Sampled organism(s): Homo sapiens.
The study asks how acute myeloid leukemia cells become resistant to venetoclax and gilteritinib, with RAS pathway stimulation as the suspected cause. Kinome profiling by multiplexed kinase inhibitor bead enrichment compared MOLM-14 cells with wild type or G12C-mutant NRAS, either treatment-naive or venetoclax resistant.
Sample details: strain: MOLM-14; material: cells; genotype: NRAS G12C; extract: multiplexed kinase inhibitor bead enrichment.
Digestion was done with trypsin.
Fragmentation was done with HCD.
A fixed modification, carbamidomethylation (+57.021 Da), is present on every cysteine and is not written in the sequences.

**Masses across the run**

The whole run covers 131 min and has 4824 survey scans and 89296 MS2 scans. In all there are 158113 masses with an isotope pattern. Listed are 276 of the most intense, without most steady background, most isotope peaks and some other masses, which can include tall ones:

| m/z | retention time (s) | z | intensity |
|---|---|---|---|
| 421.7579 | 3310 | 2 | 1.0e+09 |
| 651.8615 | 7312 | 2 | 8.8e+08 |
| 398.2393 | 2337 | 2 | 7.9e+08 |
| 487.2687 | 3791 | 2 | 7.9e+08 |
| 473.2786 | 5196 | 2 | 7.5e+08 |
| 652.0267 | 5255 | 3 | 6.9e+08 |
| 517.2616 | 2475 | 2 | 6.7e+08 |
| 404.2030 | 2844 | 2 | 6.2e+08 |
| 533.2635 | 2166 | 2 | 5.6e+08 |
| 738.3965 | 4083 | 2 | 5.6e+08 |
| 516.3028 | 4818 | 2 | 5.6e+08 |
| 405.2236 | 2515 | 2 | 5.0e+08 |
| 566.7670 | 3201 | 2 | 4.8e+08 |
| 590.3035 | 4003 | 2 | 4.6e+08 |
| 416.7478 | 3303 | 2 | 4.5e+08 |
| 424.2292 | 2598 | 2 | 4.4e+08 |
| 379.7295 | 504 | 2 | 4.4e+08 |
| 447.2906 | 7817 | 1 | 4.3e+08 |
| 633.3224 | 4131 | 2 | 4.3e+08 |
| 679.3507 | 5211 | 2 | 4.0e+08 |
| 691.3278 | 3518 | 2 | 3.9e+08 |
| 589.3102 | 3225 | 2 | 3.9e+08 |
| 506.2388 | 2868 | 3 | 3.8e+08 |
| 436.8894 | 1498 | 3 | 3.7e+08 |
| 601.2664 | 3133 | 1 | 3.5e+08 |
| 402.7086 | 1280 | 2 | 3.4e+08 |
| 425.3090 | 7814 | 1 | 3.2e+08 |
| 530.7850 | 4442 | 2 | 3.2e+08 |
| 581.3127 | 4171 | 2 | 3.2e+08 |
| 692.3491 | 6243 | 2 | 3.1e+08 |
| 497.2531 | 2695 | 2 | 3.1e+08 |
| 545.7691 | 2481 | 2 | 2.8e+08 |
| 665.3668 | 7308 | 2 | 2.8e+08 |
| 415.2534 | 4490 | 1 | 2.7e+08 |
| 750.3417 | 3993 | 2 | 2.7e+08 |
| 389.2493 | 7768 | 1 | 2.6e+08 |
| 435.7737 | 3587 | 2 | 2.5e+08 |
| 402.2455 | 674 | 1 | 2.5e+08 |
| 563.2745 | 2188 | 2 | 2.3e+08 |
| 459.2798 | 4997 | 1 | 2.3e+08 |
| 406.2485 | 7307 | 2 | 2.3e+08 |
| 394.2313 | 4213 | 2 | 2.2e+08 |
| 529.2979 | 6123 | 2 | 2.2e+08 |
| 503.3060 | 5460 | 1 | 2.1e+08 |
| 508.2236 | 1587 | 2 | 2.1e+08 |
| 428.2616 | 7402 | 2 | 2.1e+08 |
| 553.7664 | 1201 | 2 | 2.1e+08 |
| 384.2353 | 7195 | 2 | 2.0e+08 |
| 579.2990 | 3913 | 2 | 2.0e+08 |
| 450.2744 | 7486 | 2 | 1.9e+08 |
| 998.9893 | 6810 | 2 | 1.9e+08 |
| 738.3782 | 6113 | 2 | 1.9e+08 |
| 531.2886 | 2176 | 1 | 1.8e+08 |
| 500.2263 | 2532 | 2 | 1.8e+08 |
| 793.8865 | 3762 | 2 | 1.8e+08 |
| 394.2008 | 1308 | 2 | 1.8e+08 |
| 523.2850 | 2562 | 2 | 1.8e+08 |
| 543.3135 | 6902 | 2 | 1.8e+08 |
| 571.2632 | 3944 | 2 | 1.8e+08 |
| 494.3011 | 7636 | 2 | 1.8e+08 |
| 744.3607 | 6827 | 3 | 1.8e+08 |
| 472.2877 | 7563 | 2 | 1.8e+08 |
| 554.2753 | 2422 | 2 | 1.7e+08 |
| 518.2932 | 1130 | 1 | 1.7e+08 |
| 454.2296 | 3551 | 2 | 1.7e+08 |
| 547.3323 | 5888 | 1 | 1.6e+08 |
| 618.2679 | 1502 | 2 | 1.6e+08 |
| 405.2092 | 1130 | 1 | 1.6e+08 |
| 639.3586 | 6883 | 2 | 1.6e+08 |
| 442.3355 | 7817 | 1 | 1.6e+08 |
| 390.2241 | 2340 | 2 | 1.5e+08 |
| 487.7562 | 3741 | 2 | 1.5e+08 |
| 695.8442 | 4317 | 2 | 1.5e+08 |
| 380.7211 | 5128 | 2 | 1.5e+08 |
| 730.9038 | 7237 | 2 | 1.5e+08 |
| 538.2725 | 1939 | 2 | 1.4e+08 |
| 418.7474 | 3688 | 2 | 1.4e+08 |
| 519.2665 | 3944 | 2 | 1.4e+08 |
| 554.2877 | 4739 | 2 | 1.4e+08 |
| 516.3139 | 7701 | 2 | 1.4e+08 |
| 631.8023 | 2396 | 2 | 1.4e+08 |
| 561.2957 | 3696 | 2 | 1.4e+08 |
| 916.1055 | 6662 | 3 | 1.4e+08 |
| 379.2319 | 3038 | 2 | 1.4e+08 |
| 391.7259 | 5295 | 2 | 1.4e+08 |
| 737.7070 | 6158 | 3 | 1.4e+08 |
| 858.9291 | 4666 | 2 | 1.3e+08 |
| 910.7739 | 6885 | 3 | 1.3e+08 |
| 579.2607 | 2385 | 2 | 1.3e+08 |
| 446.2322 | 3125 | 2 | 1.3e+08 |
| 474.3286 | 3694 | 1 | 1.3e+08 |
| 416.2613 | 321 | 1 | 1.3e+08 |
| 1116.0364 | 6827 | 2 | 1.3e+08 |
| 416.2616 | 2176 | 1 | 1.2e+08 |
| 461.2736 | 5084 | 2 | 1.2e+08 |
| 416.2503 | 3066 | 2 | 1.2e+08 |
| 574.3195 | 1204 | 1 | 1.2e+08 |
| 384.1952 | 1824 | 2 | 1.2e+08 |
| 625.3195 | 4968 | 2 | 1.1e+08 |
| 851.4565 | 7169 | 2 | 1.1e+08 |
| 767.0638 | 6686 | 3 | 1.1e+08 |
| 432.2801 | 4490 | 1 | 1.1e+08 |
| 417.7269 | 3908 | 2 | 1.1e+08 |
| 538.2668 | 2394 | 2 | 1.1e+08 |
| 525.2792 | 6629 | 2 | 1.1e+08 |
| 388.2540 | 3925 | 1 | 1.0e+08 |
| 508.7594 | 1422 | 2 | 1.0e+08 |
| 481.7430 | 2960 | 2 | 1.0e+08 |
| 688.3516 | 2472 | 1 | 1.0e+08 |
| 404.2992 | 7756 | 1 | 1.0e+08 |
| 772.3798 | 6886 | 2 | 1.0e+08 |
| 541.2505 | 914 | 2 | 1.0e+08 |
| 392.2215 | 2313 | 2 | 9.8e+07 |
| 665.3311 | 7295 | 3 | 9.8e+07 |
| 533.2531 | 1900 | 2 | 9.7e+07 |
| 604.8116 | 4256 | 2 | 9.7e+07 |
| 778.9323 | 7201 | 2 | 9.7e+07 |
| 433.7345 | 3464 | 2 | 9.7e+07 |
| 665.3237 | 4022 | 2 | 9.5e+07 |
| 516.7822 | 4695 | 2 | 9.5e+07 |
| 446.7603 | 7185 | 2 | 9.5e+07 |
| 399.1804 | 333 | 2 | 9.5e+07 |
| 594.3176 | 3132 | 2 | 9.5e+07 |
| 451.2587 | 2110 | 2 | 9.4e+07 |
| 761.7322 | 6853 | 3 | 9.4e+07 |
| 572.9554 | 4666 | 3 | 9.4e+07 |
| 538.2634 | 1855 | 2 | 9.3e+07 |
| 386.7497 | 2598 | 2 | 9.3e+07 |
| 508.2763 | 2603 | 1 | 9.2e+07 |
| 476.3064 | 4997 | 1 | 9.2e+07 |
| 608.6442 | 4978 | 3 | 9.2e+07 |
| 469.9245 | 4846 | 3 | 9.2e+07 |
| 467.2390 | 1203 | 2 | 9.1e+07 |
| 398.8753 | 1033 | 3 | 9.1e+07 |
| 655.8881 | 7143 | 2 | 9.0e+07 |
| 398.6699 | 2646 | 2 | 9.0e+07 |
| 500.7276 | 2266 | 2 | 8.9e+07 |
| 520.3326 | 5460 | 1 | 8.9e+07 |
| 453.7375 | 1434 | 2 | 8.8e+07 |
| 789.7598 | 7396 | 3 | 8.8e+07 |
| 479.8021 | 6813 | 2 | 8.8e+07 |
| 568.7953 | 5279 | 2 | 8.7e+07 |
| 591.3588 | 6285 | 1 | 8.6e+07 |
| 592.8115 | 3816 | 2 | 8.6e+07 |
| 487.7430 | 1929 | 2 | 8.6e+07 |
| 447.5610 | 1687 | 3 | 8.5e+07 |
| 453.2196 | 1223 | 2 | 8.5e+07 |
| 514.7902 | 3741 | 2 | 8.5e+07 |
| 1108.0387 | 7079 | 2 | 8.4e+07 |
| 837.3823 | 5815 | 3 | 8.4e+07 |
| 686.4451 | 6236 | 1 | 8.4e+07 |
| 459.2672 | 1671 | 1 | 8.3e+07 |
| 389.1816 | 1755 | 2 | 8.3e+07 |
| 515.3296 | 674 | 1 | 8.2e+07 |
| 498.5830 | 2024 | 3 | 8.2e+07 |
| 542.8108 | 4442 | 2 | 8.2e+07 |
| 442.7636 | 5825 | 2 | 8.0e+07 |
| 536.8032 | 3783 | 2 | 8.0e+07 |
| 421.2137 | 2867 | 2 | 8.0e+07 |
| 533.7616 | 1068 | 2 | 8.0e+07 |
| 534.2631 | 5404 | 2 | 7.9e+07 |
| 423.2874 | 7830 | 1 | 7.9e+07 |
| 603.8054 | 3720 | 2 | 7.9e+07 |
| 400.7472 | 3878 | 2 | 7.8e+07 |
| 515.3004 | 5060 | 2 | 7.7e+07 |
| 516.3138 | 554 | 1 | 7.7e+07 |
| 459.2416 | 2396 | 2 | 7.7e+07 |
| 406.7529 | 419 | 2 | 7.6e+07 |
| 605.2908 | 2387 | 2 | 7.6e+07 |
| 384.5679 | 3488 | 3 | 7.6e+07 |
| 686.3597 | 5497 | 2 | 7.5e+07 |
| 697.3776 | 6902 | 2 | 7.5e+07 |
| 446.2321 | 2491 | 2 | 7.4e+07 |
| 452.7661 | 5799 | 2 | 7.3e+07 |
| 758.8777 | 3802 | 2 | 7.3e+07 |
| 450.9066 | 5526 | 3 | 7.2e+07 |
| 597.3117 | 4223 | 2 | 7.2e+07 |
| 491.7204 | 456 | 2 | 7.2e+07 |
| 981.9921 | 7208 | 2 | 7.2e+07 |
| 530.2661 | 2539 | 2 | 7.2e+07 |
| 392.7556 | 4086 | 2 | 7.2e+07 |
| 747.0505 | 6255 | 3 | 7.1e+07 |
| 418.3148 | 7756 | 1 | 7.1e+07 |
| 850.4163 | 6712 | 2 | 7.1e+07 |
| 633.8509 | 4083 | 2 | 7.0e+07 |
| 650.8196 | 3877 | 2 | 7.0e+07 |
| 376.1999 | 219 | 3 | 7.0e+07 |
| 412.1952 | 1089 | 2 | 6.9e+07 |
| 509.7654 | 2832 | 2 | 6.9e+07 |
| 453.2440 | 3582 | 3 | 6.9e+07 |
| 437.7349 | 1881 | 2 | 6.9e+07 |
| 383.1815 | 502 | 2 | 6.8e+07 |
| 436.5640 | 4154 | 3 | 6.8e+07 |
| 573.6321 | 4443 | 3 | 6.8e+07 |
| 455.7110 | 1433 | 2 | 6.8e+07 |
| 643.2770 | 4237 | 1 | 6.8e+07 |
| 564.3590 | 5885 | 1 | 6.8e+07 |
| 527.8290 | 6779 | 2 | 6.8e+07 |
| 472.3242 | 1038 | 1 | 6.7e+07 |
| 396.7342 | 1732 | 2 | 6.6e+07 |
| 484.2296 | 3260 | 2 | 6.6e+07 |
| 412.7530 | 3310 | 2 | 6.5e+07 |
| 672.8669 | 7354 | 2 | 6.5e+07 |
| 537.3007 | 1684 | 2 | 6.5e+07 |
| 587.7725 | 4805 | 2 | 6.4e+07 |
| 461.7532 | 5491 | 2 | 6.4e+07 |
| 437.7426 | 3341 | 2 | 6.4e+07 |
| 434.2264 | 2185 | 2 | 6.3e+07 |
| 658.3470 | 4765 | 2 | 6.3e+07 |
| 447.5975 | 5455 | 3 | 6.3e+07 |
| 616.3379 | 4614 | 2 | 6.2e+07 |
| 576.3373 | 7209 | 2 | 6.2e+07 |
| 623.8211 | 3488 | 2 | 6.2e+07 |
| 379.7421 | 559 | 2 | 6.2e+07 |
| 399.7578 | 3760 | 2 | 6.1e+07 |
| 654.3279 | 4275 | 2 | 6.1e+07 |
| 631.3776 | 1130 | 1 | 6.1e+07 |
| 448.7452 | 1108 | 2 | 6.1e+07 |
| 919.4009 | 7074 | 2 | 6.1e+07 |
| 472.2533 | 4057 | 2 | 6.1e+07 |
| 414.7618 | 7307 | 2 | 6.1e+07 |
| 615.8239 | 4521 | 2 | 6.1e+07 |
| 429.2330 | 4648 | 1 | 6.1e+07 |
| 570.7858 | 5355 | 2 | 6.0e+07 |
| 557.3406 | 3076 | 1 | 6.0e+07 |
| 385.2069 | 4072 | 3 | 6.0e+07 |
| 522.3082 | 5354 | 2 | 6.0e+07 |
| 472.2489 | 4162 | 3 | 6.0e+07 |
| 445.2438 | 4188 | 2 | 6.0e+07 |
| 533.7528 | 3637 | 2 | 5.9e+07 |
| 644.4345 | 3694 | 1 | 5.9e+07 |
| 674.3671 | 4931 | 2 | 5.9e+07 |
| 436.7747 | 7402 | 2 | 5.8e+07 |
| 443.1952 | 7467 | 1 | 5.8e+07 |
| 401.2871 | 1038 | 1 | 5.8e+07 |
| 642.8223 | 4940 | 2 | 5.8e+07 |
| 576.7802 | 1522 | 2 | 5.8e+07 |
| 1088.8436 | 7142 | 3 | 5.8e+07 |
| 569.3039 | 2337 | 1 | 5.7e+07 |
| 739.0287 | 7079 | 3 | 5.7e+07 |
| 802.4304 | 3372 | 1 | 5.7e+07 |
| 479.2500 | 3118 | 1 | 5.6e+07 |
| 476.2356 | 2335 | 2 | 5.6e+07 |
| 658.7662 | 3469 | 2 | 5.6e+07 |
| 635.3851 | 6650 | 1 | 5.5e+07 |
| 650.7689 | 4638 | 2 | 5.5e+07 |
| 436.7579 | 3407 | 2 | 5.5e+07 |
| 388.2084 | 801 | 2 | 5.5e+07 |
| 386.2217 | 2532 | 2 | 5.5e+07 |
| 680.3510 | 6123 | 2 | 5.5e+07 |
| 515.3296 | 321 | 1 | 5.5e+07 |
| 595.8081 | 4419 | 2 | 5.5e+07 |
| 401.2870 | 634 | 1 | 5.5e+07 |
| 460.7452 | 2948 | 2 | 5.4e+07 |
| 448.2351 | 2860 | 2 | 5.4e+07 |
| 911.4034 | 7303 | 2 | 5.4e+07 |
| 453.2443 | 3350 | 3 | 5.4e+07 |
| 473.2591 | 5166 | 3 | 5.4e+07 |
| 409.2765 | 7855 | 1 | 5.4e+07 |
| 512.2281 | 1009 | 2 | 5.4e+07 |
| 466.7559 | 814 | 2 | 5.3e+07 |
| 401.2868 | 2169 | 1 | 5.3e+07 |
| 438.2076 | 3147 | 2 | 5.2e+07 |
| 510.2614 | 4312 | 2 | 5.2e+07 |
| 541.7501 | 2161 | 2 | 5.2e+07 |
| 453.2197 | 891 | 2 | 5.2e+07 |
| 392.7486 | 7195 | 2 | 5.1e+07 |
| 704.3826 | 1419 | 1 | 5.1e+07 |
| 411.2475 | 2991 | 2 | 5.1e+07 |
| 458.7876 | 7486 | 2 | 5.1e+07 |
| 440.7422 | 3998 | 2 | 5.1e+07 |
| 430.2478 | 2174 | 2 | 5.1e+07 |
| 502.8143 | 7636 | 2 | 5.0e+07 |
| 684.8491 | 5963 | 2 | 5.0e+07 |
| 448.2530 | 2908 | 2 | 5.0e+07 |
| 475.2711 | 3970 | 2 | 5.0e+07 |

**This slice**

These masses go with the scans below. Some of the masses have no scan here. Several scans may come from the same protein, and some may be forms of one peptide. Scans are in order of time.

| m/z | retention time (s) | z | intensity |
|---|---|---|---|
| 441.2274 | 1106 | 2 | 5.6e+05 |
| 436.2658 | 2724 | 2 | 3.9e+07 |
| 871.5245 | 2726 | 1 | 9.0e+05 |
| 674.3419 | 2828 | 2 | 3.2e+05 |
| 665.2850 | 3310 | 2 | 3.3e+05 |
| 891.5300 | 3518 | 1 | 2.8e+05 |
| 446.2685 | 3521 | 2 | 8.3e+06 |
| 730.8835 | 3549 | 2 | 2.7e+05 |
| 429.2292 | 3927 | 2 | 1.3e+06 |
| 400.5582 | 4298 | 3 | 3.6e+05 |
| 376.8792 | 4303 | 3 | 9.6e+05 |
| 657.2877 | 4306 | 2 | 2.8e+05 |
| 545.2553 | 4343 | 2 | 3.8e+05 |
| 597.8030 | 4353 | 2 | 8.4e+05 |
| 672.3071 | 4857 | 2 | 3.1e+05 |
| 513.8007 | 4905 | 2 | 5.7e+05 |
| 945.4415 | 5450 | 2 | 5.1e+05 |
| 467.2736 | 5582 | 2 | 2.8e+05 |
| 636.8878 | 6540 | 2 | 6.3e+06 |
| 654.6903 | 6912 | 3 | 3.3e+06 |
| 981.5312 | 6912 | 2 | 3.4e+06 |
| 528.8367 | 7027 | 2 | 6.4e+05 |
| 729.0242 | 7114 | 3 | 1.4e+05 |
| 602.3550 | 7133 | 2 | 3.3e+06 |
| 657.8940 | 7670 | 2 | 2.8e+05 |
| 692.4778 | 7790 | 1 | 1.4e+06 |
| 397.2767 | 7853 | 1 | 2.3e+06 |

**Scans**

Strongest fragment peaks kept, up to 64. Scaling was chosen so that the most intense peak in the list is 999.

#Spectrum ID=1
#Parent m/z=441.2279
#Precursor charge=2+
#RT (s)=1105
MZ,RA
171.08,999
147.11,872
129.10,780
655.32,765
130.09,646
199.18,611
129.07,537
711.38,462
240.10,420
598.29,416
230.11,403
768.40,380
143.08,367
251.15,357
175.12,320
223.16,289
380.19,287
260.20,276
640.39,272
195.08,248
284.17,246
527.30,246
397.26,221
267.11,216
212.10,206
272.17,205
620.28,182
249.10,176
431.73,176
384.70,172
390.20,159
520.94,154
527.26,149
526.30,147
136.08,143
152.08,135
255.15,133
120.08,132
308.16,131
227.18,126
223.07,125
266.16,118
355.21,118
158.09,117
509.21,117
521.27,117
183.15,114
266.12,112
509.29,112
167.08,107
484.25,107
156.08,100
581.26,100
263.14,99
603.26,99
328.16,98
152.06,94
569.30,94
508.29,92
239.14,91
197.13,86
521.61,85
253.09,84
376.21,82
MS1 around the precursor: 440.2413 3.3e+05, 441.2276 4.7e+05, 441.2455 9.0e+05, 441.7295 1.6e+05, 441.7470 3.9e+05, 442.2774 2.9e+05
Fragment assignments: {"y1 +K": 147.11, "y2 +H": 284.17, "y3 +A": 355.21, "y4 +E": 484.25, "y6 +LN": 711.38, "b1 +[+42.0106]-Q": 171.08, "y1-H2O": 129.10, "y1-NH3": 130.09, "y2-H2O": 266.16, "b3-H2O": 380.19, "b5-NH3": 581.26, "a1": 143.08}
What it could be:
1) [+42.0106]-QLNEAHK	highly likely, 90%

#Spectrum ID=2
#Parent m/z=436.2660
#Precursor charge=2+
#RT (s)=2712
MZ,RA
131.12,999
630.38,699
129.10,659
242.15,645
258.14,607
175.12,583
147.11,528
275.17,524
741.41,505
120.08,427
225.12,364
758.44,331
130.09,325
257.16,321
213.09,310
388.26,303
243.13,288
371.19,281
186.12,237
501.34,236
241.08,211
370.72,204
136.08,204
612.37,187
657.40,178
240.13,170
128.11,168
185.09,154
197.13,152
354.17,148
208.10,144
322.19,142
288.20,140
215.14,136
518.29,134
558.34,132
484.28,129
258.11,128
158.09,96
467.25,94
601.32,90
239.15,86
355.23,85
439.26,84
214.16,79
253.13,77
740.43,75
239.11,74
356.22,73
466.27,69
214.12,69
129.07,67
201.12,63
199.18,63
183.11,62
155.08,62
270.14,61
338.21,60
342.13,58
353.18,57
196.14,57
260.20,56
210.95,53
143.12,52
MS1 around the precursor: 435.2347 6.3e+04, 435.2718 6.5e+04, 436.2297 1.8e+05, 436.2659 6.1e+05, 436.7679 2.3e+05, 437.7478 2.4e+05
Fragment assignments: {"y1 +K": 147.11, "y2 +Q": 275.17, "y3 +I": 388.26, "y4 +L": 501.34, "y5 +E": 630.38, "y6 +Q": 758.44, "b2 +LQ": 242.15, "b3 +E": 371.19, "b4 +L": 484.28, "y1-H2O": 129.10, "y1-NH3": 130.09, "y2-H2O": 257.16, "y2-NH3": 258.14, "y5-H2O": 612.37, "y6-H2O": 740.43, "y6-NH3": 741.41, "y6-H2O++": 370.72, "b2-NH3": 225.12, "b3-H2O": 353.18, "b3-NH3": 354.17, "b4-H2O": 466.27, "b4-NH3": 467.25, "a2": 214.16, "internal-EL-CO": 215.14, "internal-EL": 243.13, "internal-QE": 258.11, "internal-ELI-H2O": 338.21, "internal-LIQ": 355.23, "internal-ELI": 356.22}
What it could be:
1) LQELIQK	highly likely, 90%

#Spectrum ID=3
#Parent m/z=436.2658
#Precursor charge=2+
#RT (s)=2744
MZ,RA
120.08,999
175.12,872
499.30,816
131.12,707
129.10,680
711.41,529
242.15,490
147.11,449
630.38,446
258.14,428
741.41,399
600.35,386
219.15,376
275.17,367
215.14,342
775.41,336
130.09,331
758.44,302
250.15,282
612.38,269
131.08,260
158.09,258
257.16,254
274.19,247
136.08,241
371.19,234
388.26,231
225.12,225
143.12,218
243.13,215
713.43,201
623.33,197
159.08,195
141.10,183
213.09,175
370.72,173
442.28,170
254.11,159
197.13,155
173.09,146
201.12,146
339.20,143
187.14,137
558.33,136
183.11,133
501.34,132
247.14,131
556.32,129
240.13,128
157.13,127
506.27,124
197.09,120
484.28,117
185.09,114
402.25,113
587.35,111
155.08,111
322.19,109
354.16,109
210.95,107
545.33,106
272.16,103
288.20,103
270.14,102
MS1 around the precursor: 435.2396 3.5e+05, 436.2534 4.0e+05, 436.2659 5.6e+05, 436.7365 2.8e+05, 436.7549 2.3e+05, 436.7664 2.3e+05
The same precursor as scan 2. Recurring here: that scan's b3, b4, y1, y2, y3, y4, y5 and y6.
Fragment assignments: {"y1 +K": 147.11, "y2 +Q": 275.17, "y3 +I": 388.26, "y4 +L": 501.34, "y5 +E": 630.38, "y6 +Q": 758.44, "b2 +LQ": 242.15, "b3 +E": 371.19, "b4 +L": 484.28, "y1-H2O": 129.10, "y1-NH3": 130.09, "y2-H2O": 257.16, "y2-NH3": 258.14, "y6-NH3": 741.41, "y6-H2O++": 370.72, "b2-NH3": 225.12, "b3-NH3": 354.16}
What it could be:
1) LQELIQK	highly likely, 90%

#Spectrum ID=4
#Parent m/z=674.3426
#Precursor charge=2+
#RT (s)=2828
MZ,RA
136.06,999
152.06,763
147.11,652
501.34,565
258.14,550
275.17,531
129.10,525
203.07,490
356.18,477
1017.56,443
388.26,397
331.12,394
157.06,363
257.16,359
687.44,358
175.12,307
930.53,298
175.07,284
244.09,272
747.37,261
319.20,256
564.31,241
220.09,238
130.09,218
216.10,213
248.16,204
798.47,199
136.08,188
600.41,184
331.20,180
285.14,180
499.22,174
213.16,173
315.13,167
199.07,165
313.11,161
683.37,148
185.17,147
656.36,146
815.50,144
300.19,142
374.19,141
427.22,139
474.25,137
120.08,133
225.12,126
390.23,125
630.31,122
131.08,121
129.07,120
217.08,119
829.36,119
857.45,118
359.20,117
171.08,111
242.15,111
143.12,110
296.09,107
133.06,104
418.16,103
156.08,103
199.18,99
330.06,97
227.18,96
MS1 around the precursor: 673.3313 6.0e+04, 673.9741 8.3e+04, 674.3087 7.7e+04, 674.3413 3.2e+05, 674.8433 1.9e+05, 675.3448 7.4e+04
Fragment assignments: {"y1 +K": 147.11, "y2 +Q": 275.17, "y3 +I": 388.26, "y4 +L": 501.34, "y5 +V": 600.41, "y6 +S": 687.44, "y7 +Q": 815.50, "y8 +D": 930.53, "y9 +S": 1017.56, "b2 +SD": 203.07, "b3 +Q": 331.12, "b4 +S": 418.16, "y1-H2O": 129.10, "y1-NH3": 130.09, "y2-H2O": 257.16, "y2-NH3": 258.14, "y7-NH3": 798.47, "y10-H2O++": 564.31, "b3-H2O": 313.11, "a2": 175.07, "internal-SVL": 300.19}
What it could be:
1) SDQSDQSVLIQK	almost certain, 99%

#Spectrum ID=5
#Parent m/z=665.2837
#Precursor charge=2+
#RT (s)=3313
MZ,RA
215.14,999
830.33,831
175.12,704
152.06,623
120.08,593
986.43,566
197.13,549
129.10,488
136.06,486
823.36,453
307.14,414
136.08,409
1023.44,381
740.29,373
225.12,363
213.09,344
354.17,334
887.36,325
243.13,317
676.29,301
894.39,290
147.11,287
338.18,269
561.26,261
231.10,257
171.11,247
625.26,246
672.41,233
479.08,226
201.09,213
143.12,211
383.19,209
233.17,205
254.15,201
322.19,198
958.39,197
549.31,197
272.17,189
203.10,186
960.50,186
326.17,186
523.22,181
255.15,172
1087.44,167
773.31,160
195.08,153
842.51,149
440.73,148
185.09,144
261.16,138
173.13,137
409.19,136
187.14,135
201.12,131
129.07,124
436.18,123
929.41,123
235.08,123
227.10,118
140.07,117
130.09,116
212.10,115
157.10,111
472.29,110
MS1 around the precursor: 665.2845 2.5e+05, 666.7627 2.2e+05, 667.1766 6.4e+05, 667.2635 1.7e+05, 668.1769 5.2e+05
Fragment assignments: {"y1 +R": 175.12, "y3 +SM[+15.9949]": 409.19, "y5 +SE": 625.26, "y6 +D": 740.29, "y7 +F": 887.36, "y8 +A": 958.39, "y9 +E": 1087.44, "b2 +EI": 243.13, "y5-CH4SO": 561.26, "y6-CH4SO": 676.29, "y7-CH4SO": 823.36, "y8-CH4SO": 894.39, "y9-CH4SO": 1023.44, "b2-H2O": 225.12, "b3-H2O": 354.17, "a2": 215.14, "imm F": 120.08}
What it could be:
1) EIEAFDSESM[+15.9949]R	almost certain, 99%
Probable second peptide in the scan: ETIGVGSYSECK, charge 2, m/z 665.30; its peaks: y1 147.11, b2 231.10, y2 307.14, y3 436.18, y4 523.22, y6 773.31, y7 830.33, y8 929.41, y9 986.43

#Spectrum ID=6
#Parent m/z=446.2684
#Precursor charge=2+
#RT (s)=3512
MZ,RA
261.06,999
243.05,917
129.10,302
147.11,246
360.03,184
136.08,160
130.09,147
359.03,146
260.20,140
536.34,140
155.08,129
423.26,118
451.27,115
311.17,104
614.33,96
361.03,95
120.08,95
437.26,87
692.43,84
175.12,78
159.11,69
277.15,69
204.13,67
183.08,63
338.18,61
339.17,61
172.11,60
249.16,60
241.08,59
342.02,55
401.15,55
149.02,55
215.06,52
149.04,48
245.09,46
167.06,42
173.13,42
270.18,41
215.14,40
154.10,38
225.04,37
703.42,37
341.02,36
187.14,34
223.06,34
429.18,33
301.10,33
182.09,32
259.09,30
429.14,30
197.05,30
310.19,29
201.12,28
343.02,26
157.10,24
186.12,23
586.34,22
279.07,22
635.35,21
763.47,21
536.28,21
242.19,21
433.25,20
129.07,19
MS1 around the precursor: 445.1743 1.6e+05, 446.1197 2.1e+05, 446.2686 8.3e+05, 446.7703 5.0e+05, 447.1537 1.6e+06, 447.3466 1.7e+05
Fragment assignments: {"y1 +K": 147.11, "y2 +L": 260.20, "y3 +Y": 423.26, "y4 +I": 536.34, "y6 +GV": 692.43, "y7 +A": 763.47, "y1-H2O": 129.10, "y1-NH3": 130.09, "y2-H2O": 242.19, "b2-H2O": 182.09, "b2-NH3": 183.08, "b4-H2O": 338.18, "b4-NH3": 339.17, "b5-H2O": 451.27, "b6-H2O": 614.33, "a2": 172.11, "p-H2O++": 437.26, "internal-GVI": 270.18, "internal-GVIY": 433.25, "imm Y": 136.08}
What it could be:
1) QAGVIYLK	almost certain, 99%

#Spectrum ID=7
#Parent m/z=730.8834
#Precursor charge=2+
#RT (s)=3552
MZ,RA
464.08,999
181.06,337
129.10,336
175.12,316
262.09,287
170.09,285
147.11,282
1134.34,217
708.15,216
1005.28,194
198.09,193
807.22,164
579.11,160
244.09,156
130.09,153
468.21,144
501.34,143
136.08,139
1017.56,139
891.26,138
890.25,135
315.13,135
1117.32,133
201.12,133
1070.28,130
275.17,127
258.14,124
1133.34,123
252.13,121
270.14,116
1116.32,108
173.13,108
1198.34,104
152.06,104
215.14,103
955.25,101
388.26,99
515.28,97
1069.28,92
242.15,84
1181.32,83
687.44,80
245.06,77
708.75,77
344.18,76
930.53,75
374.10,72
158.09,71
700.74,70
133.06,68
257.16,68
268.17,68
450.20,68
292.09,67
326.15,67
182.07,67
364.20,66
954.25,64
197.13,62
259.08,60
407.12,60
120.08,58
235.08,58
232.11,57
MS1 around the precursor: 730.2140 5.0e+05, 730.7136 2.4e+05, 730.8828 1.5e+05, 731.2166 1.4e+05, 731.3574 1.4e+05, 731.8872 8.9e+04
Compared with scan 4, this peptide measures about 113.08 Da heavier. The peaks in common include that scan's y1, y2, y3, y4, y6, y8 and y9.
Fragment assignments: {"y1 +K": 147.11, "y2 +Q": 275.17, "y3 +I": 388.26, "y4 +L": 501.34, "y6 +SV": 687.44, "y8 +DQ": 930.53, "y9 +S": 1017.56, "b2 +LS": 201.12, "y1-H2O": 129.10, "y1-NH3": 130.09, "y2-H2O": 257.16, "y2-NH3": 258.14, "a2": 173.13}
What it could be:
1) LSDQSDQSVLIQK	almost certain, 99%

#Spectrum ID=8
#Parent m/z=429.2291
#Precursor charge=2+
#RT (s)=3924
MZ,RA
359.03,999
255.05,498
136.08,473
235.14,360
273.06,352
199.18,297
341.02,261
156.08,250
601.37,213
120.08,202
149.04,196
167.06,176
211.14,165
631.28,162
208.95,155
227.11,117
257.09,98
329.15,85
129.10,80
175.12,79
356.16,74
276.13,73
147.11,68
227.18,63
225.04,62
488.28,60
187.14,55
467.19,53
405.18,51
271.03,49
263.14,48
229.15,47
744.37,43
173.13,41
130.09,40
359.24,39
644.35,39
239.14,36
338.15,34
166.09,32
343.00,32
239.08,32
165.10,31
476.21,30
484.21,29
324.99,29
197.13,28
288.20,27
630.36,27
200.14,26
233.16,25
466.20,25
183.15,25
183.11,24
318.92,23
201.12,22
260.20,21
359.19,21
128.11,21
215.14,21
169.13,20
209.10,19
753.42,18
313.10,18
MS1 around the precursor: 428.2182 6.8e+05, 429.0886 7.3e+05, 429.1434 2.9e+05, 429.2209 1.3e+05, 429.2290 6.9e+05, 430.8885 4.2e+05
Fragment assignments: {"y1 +H": 156.08, "y2 +A": 227.11, "y3 +E": 356.16, "y4 +Q": 484.21, "y5 +F": 631.28, "y6 +L": 744.37, "b2 +LL": 227.18, "y2-H2O": 209.10, "y3-H2O": 338.15, "y4-H2O": 466.20, "y4-NH3": 467.19, "a2": 199.18, "imm F": 120.08}
What it could be:
1) LLFQEAH	almost certain, 99%

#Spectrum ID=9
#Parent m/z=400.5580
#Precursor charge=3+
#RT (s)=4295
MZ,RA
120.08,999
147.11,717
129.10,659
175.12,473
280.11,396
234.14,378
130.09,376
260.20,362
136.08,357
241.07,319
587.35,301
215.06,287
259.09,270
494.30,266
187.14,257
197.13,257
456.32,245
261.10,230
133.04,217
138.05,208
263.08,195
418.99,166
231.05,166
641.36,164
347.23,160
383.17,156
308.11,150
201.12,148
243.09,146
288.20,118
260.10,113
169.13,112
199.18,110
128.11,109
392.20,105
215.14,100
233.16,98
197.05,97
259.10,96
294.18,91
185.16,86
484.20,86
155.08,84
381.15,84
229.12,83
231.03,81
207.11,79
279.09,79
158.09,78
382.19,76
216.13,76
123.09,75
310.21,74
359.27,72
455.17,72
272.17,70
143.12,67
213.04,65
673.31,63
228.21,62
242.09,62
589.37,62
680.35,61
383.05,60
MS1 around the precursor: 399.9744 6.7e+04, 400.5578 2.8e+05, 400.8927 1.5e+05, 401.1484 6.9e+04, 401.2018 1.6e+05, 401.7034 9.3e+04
Fragment assignments: {"y1 +K": 147.11, "y2 +L": 260.20, "y3 +V": 359.27, "y4 +P": 456.32, "b4": 484.20, "y1-H2O": 129.10, "y1-NH3": 130.09, "b2-CH4SO": 155.08, "b6-CH4SO": 680.35, "internal-LPV": 310.21, "imm F": 120.08}
What it could be:
1) AM[+15.9949]QHFLPVLK	almost certain, 98%

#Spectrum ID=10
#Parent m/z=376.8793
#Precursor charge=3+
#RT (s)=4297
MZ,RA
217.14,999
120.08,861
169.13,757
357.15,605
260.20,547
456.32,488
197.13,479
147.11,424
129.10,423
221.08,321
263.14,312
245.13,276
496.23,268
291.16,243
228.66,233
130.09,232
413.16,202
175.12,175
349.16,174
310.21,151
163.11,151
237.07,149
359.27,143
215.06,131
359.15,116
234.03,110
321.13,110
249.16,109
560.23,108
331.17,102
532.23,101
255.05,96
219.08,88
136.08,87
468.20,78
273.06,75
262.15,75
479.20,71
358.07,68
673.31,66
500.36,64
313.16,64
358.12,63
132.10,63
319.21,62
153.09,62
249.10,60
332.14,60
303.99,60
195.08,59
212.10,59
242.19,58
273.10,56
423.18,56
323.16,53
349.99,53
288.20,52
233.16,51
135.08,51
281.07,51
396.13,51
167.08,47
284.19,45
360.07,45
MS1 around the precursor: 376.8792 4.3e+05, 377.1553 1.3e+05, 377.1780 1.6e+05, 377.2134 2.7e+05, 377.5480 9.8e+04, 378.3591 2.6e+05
Against scan 9, this peptide measures about 71.04 Da lighter. Shared peaks include scan 9's y1, y2, y3 and y4. Shifted by that mass: scan 9's b4 to 413.16 (b3 here).
Fragment assignments: {"y1 +K": 147.11, "y2 +L": 260.20, "y3 +V": 359.27, "y4 +P": 456.32, "y4++": 228.66, "b3 +M[+15.9949]QH": 413.16, "b4 +F": 560.23, "b5 +L": 673.31, "y1-H2O": 129.10, "y1-NH3": 130.09, "y2-H2O": 242.19, "b2-CH4SO": 212.10, "b3-CH4SO": 349.16, "b3-NH3": 396.13, "b4-CH4SO": 496.23, "a4": 532.23, "internal-LPV": 310.21, "imm F": 120.08}
What it could be:
1) M[+15.9949]QHFLPVLK	highly likely, 95%

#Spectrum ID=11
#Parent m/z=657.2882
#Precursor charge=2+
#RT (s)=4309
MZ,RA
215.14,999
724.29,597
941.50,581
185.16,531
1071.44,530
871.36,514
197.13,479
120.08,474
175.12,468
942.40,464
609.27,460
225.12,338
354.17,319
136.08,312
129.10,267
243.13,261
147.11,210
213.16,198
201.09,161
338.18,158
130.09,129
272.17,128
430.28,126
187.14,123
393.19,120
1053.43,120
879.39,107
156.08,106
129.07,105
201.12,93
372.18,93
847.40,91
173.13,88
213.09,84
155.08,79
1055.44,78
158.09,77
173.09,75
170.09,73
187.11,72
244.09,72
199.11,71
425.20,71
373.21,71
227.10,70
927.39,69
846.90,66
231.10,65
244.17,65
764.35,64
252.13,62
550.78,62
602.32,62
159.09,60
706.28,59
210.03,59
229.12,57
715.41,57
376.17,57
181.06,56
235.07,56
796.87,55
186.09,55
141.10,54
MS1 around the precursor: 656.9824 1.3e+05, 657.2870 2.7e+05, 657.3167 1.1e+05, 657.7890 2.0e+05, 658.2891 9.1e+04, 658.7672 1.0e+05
Compared with scan 5, this peptide measures about 15.99 Da lighter. Recurring here: that scan's b2 and y1. Moved by the same mass: that scan's y3 to 393.19, y5 to 609.27, y6 to 724.29, y7 to 871.36, y8 to 942.40.
Fragment assignments: {"y1 +R": 175.12, "y3 +SM": 393.19, "y5 +SE": 609.27, "y6 +D": 724.29, "y7 +F": 871.36, "y8 +A": 942.40, "y9 +E": 1071.44, "b2 +EI": 243.13, "b3 +E": 372.18, "y1-NH3": 158.09, "y3-NH3": 376.17, "y6-H2O": 706.28, "y9-H2O": 1053.43, "b2-H2O": 225.12, "b3-H2O": 354.17, "b4-H2O": 425.20, "a2": 215.14, "internal-EA-CO": 173.09, "internal-EA": 201.09, "imm F": 120.08}
What it could be:
1) EIEAFDSESMR	almost certain, 99%

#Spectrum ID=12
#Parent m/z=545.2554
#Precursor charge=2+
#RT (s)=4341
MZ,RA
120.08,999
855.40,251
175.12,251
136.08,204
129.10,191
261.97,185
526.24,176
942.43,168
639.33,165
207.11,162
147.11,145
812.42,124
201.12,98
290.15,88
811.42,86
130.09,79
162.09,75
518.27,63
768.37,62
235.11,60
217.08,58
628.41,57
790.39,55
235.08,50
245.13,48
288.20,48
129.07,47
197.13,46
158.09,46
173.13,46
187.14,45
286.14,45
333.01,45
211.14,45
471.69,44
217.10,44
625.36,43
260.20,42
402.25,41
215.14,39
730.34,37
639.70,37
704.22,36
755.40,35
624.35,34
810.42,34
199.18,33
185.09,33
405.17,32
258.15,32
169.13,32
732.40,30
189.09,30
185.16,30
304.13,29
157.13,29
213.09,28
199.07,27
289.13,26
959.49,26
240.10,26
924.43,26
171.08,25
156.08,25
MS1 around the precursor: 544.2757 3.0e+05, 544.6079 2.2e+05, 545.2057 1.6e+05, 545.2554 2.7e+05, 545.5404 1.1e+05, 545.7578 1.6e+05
Fragment assignments: {"y1 +R": 175.12, "y4 +GYM": 526.24, "y5 +L": 639.33, "y6 +E": 768.37, "y7 +S": 855.40, "y8 +S": 942.43, "b2 +FS": 235.11, "y1-NH3": 158.09, "y2-NH3": 289.13, "y8-H2O": 924.43, "b2-H2O": 217.10, "b3-H2O": 304.13, "a2": 207.11, "internal-SE-CO": 189.09, "internal-SE-H2O": 199.07, "internal-SE": 217.08, "imm F": 120.08, "imm Y": 136.08}
What it could be:
1) FSSELGYMR	almost certain, 99%

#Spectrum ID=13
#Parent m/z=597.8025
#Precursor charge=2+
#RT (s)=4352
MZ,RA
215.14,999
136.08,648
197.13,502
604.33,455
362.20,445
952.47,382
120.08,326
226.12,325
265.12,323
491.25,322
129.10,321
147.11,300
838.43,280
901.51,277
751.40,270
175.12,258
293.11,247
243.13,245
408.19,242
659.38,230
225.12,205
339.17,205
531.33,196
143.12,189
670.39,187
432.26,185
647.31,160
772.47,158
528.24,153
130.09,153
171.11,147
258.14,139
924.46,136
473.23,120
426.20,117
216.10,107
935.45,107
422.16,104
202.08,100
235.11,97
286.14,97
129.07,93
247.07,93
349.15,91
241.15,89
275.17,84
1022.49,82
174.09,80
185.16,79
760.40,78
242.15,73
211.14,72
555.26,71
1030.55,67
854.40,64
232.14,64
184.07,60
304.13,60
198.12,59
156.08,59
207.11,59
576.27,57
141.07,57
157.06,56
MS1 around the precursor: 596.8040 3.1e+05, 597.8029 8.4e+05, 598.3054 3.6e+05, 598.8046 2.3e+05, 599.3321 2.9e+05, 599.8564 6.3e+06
Fragment assignments: {"y1 +K": 147.11, "y2 +Q": 275.17, "y3 +S": 362.20, "y4 +E": 491.25, "y5 +L": 604.33, "y6 +F": 751.40, "y7 +S": 838.43, "y8 +N": 952.47, "b2 +EL": 243.13, "y1-H2O": 129.10, "y1-NH3": 130.09, "y2-NH3": 258.14, "y4-H2O": 473.23, "y8-NH3": 935.45, "b2-H2O": 225.12, "b3-H2O": 339.17, "b4-H2O": 426.20, "a2": 215.14, "internal-NS-CO": 174.09, "internal-NS-H2O": 184.07, "internal-NS": 202.08, "internal-SF-CO": 207.11, "internal-SQ": 216.10, "internal-SF": 235.11, "internal-NSF": 349.15, "imm F": 120.08}
What it could be:
1) ELNSFLESQK	almost certain, 99%

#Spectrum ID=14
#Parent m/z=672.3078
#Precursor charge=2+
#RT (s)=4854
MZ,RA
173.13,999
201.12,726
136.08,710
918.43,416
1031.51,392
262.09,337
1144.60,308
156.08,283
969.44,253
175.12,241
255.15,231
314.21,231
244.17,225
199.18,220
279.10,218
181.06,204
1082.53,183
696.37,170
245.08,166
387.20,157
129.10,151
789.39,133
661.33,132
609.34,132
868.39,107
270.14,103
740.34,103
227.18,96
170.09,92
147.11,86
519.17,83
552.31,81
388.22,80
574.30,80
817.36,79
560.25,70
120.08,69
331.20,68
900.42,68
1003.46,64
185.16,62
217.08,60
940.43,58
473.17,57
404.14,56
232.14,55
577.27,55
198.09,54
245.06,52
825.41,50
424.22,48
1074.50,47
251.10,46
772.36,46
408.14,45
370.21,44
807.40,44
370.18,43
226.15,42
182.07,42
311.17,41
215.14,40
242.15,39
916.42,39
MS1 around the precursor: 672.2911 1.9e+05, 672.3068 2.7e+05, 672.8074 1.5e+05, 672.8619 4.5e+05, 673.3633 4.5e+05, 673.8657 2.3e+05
Fragment assignments: {"y1 +R": 175.12, "y3 +PD": 387.20, "y4 +W[+3.9949]": 577.27, "y5 +Y": 740.34, "y6 +Q": 868.39, "y7 +T": 969.44, "y8 +I": 1082.53, "b2 +NM[+15.9949]": 262.09, "y3-NH3": 370.18, "y4-NH3": 560.25, "b2-CH4SO": 198.09, "b2-NH3": 245.06, "b3-CH4SO": 311.17, "imm Y": 136.08}
What it could be:
1) NM[+15.9949]ITQYW[+3.9949]PDR	highly likely, 90%

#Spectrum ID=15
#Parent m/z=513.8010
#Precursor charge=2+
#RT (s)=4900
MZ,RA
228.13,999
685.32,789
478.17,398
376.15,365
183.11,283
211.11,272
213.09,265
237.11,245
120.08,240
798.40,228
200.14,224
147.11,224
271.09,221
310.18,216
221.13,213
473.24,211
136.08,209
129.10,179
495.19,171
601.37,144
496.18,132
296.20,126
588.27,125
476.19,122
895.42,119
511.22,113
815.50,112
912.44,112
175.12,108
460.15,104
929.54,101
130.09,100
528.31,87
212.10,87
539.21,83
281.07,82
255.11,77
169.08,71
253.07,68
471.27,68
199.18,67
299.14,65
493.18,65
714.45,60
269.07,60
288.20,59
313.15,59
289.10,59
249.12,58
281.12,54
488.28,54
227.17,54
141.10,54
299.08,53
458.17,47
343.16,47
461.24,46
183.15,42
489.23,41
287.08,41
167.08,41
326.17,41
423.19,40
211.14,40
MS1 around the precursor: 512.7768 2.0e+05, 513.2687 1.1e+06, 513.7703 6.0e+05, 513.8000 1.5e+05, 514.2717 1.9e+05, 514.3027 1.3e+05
Fragment assignments: {"y1 +R": 175.12, "y2 +L": 288.20, "y4 +EA": 488.28, "y5 +I": 601.37, "y6 +I": 714.45, "y7 +T": 815.50, "y8 +N": 929.54, "b2 +PN": 212.10, "b3 +T": 313.15}
What it could be:
1) PNTIIEALR	highly likely, 90%

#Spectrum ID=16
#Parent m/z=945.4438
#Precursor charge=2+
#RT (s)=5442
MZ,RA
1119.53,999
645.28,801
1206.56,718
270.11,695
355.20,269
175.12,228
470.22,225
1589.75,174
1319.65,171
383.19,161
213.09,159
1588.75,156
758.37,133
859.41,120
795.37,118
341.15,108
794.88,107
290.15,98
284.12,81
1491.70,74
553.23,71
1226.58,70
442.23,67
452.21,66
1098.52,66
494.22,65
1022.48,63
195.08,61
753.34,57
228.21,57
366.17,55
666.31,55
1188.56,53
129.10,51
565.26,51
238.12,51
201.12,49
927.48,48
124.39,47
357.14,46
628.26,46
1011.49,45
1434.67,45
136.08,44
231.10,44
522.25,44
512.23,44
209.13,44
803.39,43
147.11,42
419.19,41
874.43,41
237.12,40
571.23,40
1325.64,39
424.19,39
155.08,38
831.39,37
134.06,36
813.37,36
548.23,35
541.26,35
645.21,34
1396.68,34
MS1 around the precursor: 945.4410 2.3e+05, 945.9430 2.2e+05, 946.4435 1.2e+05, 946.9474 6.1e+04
Fragment assignments: {"y1 +R": 175.12, "y2 +D": 290.15, "y3 +E": 419.19, "y4 +E": 548.23, "y5 +P": 645.28, "y6 +I": 758.37, "y7 +T": 859.41, "y8 +Y": 1022.48, "y9 +P": 1119.53, "y10 +S": 1206.56, "y11 +I": 1319.65, "y12 +D": 1434.67, "y13 +G": 1491.70, "y14 +P": 1588.75, "y14++": 794.88, "b2 +ET": 231.10, "b6": 571.23, "y5-NH3": 628.26, "y10-H2O": 1188.56, "b2-H2O": 213.09, "b3-H2O": 284.12, "b6-H2O": 553.23, "b7-H2O": 666.31, "b8-H2O": 753.34, "internal-PG": 155.08, "internal-IS": 201.12, "internal-PGD": 270.11, "internal-APGD": 341.15, "internal-PGDI": 383.19, "internal-PGDIS": 470.22, "imm Y": 136.08, "y14++ isotope": 795.37, "y14 isotope": 1589.75}
What it could be:
1) ETAPGDISPYTIPEEDR	almost certain, 99%

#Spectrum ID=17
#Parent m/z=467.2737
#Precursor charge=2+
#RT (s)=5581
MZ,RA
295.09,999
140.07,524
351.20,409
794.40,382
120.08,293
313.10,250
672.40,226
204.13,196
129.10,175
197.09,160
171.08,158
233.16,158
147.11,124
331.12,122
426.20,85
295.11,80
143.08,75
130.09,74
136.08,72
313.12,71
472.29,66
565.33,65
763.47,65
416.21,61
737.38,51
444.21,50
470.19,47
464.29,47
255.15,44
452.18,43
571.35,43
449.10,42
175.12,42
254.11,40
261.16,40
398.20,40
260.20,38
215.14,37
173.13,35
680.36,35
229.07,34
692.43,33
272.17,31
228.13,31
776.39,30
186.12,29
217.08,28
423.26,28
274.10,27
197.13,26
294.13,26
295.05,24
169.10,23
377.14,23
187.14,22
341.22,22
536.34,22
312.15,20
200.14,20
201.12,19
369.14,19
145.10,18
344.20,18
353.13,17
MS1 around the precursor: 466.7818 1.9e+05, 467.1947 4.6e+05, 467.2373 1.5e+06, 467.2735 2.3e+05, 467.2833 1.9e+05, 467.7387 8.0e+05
Fragment assignments: {"y1 +K": 147.11, "y2 +L": 260.20, "y3 +Y": 423.26, "y4 +I": 536.34, "y6 +GV": 692.43, "y7 +A": 763.47, "b1 +[+42.0106]-Q": 171.08, "b4 +AGV": 398.20, "y1-H2O": 129.10, "y1-NH3": 130.09, "a1": 143.08, "imm Y": 136.08}
What it could be:
1) [+42.0106]-QAGVIYLK	about even, 40%

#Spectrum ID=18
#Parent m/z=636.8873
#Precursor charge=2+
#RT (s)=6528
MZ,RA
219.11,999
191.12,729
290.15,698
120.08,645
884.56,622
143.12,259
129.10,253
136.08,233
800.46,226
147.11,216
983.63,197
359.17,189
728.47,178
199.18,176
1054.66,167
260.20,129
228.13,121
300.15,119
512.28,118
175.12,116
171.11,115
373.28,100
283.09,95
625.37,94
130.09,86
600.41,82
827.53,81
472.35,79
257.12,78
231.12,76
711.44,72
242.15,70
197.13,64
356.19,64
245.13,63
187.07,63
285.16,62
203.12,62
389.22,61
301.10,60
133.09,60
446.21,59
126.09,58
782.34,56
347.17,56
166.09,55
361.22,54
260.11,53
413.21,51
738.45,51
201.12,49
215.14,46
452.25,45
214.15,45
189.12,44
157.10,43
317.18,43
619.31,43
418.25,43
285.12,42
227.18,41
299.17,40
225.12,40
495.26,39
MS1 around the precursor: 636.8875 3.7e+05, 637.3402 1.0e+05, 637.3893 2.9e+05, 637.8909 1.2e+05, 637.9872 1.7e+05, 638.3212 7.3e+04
Fragment assignments: {"y1 +K": 147.11, "y2 +L": 260.20, "y3 +L": 373.28, "y4 +V": 472.35, "y5 +Q": 600.41, "y6 +Q": 728.47, "y7 +V": 827.53, "y8 +G": 884.56, "y9 +V": 983.63, "y10 +A": 1054.66, "b2 +AF": 219.11, "b3 +A": 290.15, "b4 +V": 389.22, "y1-H2O": 129.10, "y1-NH3": 130.09, "y6-NH3": 711.44, "a2": 191.12, "a4": 361.22, "internal-AV-CO": 143.12, "internal-VG": 157.10, "internal-AV": 171.11, "internal-LL-CO": 199.18, "internal-LL": 227.18, "internal-VQ": 228.13, "internal-QQ": 257.12, "internal-GVQ": 285.16, "internal-VQQ": 356.19, "internal-GVQQ": 413.21, "imm F": 120.08}
What it could be:
1) AFAVGVQQVLLK	almost certain, 99%

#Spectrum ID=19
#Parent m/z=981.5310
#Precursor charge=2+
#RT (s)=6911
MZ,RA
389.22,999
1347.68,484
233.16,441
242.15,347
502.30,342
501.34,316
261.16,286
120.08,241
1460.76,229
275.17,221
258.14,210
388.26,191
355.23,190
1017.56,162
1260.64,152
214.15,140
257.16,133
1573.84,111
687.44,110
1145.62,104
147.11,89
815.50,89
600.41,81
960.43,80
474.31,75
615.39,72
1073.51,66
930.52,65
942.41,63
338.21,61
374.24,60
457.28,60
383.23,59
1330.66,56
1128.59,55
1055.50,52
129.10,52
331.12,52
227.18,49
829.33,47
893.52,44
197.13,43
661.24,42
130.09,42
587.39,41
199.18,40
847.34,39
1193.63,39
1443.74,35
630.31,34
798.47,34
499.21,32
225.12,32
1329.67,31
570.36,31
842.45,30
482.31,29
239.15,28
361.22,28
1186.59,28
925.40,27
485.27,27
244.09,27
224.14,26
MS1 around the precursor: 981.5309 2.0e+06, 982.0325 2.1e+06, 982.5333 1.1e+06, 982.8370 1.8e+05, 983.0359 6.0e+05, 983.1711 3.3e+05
Compared with scan 7, the neutral mass is about 501.30 Da heavier. The peaks in common include that scan's y1, y2, y3, y4, y6, y8 and y9.
Fragment assignments: {"y1 +K": 147.11, "y2 +Q": 275.17, "y3 +I": 388.26, "y4 +L": 501.34, "y5 +V": 600.41, "y6 +S": 687.44, "y7 +Q": 815.50, "y8 +D": 930.52, "y9 +S": 1017.56, "y10 +Q": 1145.62, "y11 +D": 1260.64, "y12 +S": 1347.68, "y13 +L": 1460.76, "y14 +L": 1573.84, "b2 +FI": 261.16, "b3 +Q": 389.22, "b4 +L": 502.30, "b5 +L": 615.39, "y1-H2O": 129.10, "y1-NH3": 130.09, "y2-H2O": 257.16, "y2-NH3": 258.14, "y7-NH3": 798.47, "y10-NH3": 1128.59, "y12-H2O": 1329.67, "y12-NH3": 1330.66, "y15-H2O++": 842.45, "b4-NH3": 485.27, "a2": 233.16, "a3": 361.22, "a4": 474.31, "a5": 587.39, "internal-LL-CO": 199.18, "internal-IQ-CO": 214.15, "internal-LL": 227.18, "internal-IQ": 242.15, "internal-DQ": 244.09, "internal-SDQ": 331.12, "internal-IQL": 355.23, "imm F": 120.08}
What it could be:
1) FIQLLSDQSDQSVLIQK	almost certain, 99%

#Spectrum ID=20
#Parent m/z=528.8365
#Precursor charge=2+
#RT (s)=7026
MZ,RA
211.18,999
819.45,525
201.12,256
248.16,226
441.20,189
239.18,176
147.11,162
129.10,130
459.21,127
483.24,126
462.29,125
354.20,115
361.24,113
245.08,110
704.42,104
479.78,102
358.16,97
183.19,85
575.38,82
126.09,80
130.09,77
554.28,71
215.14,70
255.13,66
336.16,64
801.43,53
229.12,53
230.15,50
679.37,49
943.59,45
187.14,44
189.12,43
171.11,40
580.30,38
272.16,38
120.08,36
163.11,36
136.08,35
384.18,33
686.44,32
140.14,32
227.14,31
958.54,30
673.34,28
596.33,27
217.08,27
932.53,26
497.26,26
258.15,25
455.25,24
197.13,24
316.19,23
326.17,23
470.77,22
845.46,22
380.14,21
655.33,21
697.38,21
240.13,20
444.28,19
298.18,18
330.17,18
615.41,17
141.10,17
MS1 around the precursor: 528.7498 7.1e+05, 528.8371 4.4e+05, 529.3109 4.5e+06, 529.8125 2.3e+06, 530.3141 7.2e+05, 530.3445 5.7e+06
Fragment assignments: {"y1 +K": 147.11, "y5": 615.41, "y6 +A": 686.44, "y9 +GSL": 943.59, "b2 +IG": 171.11, "b3 +S": 258.15, "y1-H2O": 129.10, "y1-NH3": 130.09, "b3-H2O": 240.13, "a3": 230.15}
What it could be:
1) IGSLAEILLK	highly likely, 90%

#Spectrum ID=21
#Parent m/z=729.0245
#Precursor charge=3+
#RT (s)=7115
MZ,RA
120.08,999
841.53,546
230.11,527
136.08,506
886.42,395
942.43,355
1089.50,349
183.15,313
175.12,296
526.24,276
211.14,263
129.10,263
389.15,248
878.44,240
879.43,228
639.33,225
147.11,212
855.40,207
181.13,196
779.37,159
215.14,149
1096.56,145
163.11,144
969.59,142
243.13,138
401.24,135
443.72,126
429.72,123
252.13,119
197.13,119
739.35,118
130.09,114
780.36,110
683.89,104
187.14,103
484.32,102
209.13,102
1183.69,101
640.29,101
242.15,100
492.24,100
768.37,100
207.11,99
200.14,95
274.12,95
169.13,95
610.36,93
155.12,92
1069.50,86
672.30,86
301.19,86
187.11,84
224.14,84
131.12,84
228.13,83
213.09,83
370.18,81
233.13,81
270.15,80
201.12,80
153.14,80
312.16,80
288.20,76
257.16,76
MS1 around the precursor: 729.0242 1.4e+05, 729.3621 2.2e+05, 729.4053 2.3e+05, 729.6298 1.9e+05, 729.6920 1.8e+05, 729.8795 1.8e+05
Relative to scan 12, this peptide measures about 1095.56 Da heavier. Shared peaks include scan 12's y1, y4, y5, y6, y7 and y8.
Fragment assignments: {"y1 +R": 175.12, "y4 +GYM": 526.24, "y5 +L": 639.33, "y6 +E": 768.37, "y7 +S": 855.40, "y8 +S": 942.43, "y9 +F": 1089.50, "b5": 640.29, "b6 +V": 739.35, "b6++": 370.18, "b7 +F": 886.42, "b7++": 443.72, "b8++ +P": 492.24, "b9 +L": 1096.56, "b2-CH4SO": 197.13, "a2": 233.13, "imm F": 120.08, "imm Y": 136.08}
What it could be:
1) M[+15.9949]LQNHVFPLFSSELGYMR	highly likely, 95%

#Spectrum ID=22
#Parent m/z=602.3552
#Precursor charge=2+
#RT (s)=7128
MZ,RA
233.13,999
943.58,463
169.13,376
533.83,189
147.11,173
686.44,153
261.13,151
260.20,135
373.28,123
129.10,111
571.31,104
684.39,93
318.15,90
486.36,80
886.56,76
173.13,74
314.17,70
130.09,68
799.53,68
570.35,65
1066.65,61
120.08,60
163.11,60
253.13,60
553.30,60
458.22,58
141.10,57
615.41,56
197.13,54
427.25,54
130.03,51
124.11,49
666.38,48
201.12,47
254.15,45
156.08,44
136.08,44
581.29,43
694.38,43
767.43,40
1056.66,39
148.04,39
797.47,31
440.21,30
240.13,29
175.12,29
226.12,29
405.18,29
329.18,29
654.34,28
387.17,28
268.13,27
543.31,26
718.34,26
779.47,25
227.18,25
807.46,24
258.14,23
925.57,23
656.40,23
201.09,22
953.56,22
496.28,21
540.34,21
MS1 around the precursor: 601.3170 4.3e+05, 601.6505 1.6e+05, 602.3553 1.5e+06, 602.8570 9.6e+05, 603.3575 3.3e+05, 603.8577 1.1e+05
Relative to scan 20, this peptide measures about 147.04 Da heavier. Shared peaks include scan 20's y1, y5, y6 and y9. Moved by the same mass: that scan's b2 to 318.15 (b3 here), b3 to 405.18 (b4 here).
Fragment assignments: {"y1 +K": 147.11, "y2 +L": 260.20, "y3 +L": 373.28, "y4 +I": 486.36, "y5 +E": 615.41, "y6 +A": 686.44, "y7 +L": 799.53, "y8 +S": 886.56, "y9 +G": 943.58, "y10 +I": 1056.66, "b2 +M[+15.9949]I": 261.13, "b3 +G": 318.15, "b4 +S": 405.18, "b7 +LAE": 718.34, "y1-H2O": 129.10, "y1-NH3": 130.09, "y9-H2O": 925.57, "b2-CH4SO": 197.13, "b3-CH4SO": 254.15, "b4-H2O": 387.17, "b7-CH4SO": 654.34, "b8-CH4SO": 767.43, "a2": 233.13, "p-CH4SO++": 570.35, "internal-SL-CO": 173.13, "internal-AE": 201.09, "internal-SL": 201.12, "internal-IL": 227.18, "internal-IGS-H2O": 240.13, "internal-IGS": 258.14, "internal-LAE": 314.17, "internal-GSLA": 329.18, "internal-LAEI": 427.25}
What it could be:
1) M[+15.9949]IGSLAEILLK	almost certain, 99%

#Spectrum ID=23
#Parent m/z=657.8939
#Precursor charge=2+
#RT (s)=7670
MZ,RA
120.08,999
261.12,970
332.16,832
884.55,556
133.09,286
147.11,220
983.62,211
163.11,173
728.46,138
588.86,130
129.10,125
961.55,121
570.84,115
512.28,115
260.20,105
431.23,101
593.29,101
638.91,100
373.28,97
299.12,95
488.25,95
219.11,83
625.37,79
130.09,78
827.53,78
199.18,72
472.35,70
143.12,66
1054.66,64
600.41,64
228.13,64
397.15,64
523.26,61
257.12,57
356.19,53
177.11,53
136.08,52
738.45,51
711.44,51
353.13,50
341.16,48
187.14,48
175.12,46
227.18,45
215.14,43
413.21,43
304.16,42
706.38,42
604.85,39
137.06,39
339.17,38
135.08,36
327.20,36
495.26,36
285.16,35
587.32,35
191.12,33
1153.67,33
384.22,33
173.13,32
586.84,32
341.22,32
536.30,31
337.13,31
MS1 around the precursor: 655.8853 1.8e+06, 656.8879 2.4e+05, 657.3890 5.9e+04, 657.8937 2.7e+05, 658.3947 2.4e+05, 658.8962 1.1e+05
Compared with scan 18, this peptide measures about 42.01 Da heavier. The peaks in common include scan 18's y3, y4, y5, y6, y7, y8, y9 and y10. Shifted by that mass: scan 18's b2 to 261.12, b3 to 332.16, b4 to 431.23.
Fragment assignments: {"y1 +K": 147.11, "y2 +L": 260.20, "y3 +L": 373.28, "y4 +V": 472.35, "y5 +Q": 600.41, "y6 +Q": 728.46, "y7 +V": 827.53, "y8 +G": 884.55, "y9 +V": 983.62, "y10 +A": 1054.66, "b2 +[+42.0106]-AF": 261.12, "b3 +A": 332.16, "b4 +V": 431.23, "b5 +G": 488.25, "b6 +V": 587.32, "y1-H2O": 129.10, "y1-NH3": 130.09, "y6-NH3": 711.44, "b4-H2O": 413.21, "a3": 304.16, "internal-FA-CO": 191.12, "internal-LL-CO": 199.18, "internal-FA": 219.11, "internal-LL": 227.18, "internal-VQ": 228.13, "internal-QQ": 257.12, "internal-GVQ": 285.16, "internal-AVGV": 327.20, "internal-QVL": 341.22, "internal-VQQ": 356.19, "internal-VGVQ": 384.22, "imm F": 120.08}
What it could be:
1) [+42.0106]-AFAVGVQQVLLK	highly likely, 85%

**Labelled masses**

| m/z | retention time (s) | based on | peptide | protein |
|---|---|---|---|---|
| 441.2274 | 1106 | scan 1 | [+42.0106]-QLNEAHK | IPO7 |
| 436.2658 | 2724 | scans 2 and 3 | LQELIQK | - |
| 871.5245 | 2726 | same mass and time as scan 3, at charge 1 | LQELIQK | - |
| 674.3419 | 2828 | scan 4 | SDQSDQSVLIQK | IPO7 |
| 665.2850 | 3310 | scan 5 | EIEAFDSESM[+15.9949]R | TAOK1 |
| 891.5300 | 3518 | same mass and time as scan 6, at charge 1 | QAGVIYLK | IPO7 |
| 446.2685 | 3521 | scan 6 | QAGVIYLK | IPO7 |
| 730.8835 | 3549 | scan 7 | LSDQSDQSVLIQK | IPO7 |
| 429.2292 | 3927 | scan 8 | LLFQEAH | TAOK1 |
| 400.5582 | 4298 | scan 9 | AM[+15.9949]QHFLPVLK | IPO7 |
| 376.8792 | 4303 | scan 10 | M[+15.9949]QHFLPVLK | IPO7 |
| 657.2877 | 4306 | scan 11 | EIEAFDSESMR | TAOK1 |
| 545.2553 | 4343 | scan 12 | FSSELGYMR | IPO7 |
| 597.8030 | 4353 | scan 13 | ELNSFLESQK | TAOK1 |
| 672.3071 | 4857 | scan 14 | NM[+15.9949]ITQYW[+3.9949]PDR | IPO7 |
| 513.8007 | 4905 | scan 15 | PNTIIEALR | IPO7 |
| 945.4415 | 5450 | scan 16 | ETAPGDISPYTIPEEDR | IPO7 |
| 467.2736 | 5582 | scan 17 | [+42.0106]-QAGVIYLK (only a guess) | IPO7, if the peptide is right |
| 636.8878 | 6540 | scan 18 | AFAVGVQQVLLK | IPO7 |
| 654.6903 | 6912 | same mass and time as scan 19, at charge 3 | FIQLLSDQSDQSVLIQK | IPO7 |
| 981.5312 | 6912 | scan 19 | FIQLLSDQSDQSVLIQK | IPO7 |
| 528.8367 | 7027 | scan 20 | IGSLAEILLK | IPO7 (or a close relative) |
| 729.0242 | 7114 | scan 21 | M[+15.9949]LQNHVFPLFSSELGYMR | IPO7 |
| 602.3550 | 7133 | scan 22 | M[+15.9949]IGSLAEILLK | IPO7 |
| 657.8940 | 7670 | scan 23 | [+42.0106]-AFAVGVQQVLLK | IPO7 |
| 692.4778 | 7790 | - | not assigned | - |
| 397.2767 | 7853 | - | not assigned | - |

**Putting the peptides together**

- Scans 1, 4, 6, 7, 9, 10, 12, 14, 15, 16, 18, 19, 20, 21, 22 and 23: 15 peptides of Importin-7 (IPO7, O95373). These scans cover residues 3-11, 25-31, 54-88, 173-182, 185-201, 295-306, 435-445 and 456-473 of its 1038 residues. 1 of the peptides could also come from a close relative. Scan 17 may belong here too.
- Scans 5, 8, 11 and 13: 3 peptides of Serine/threonine-protein kinase TAO1 (TAOK1, Q7L7X3). These scans cover residues 315-321, 547-556 and 874-884 of its 1001 residues.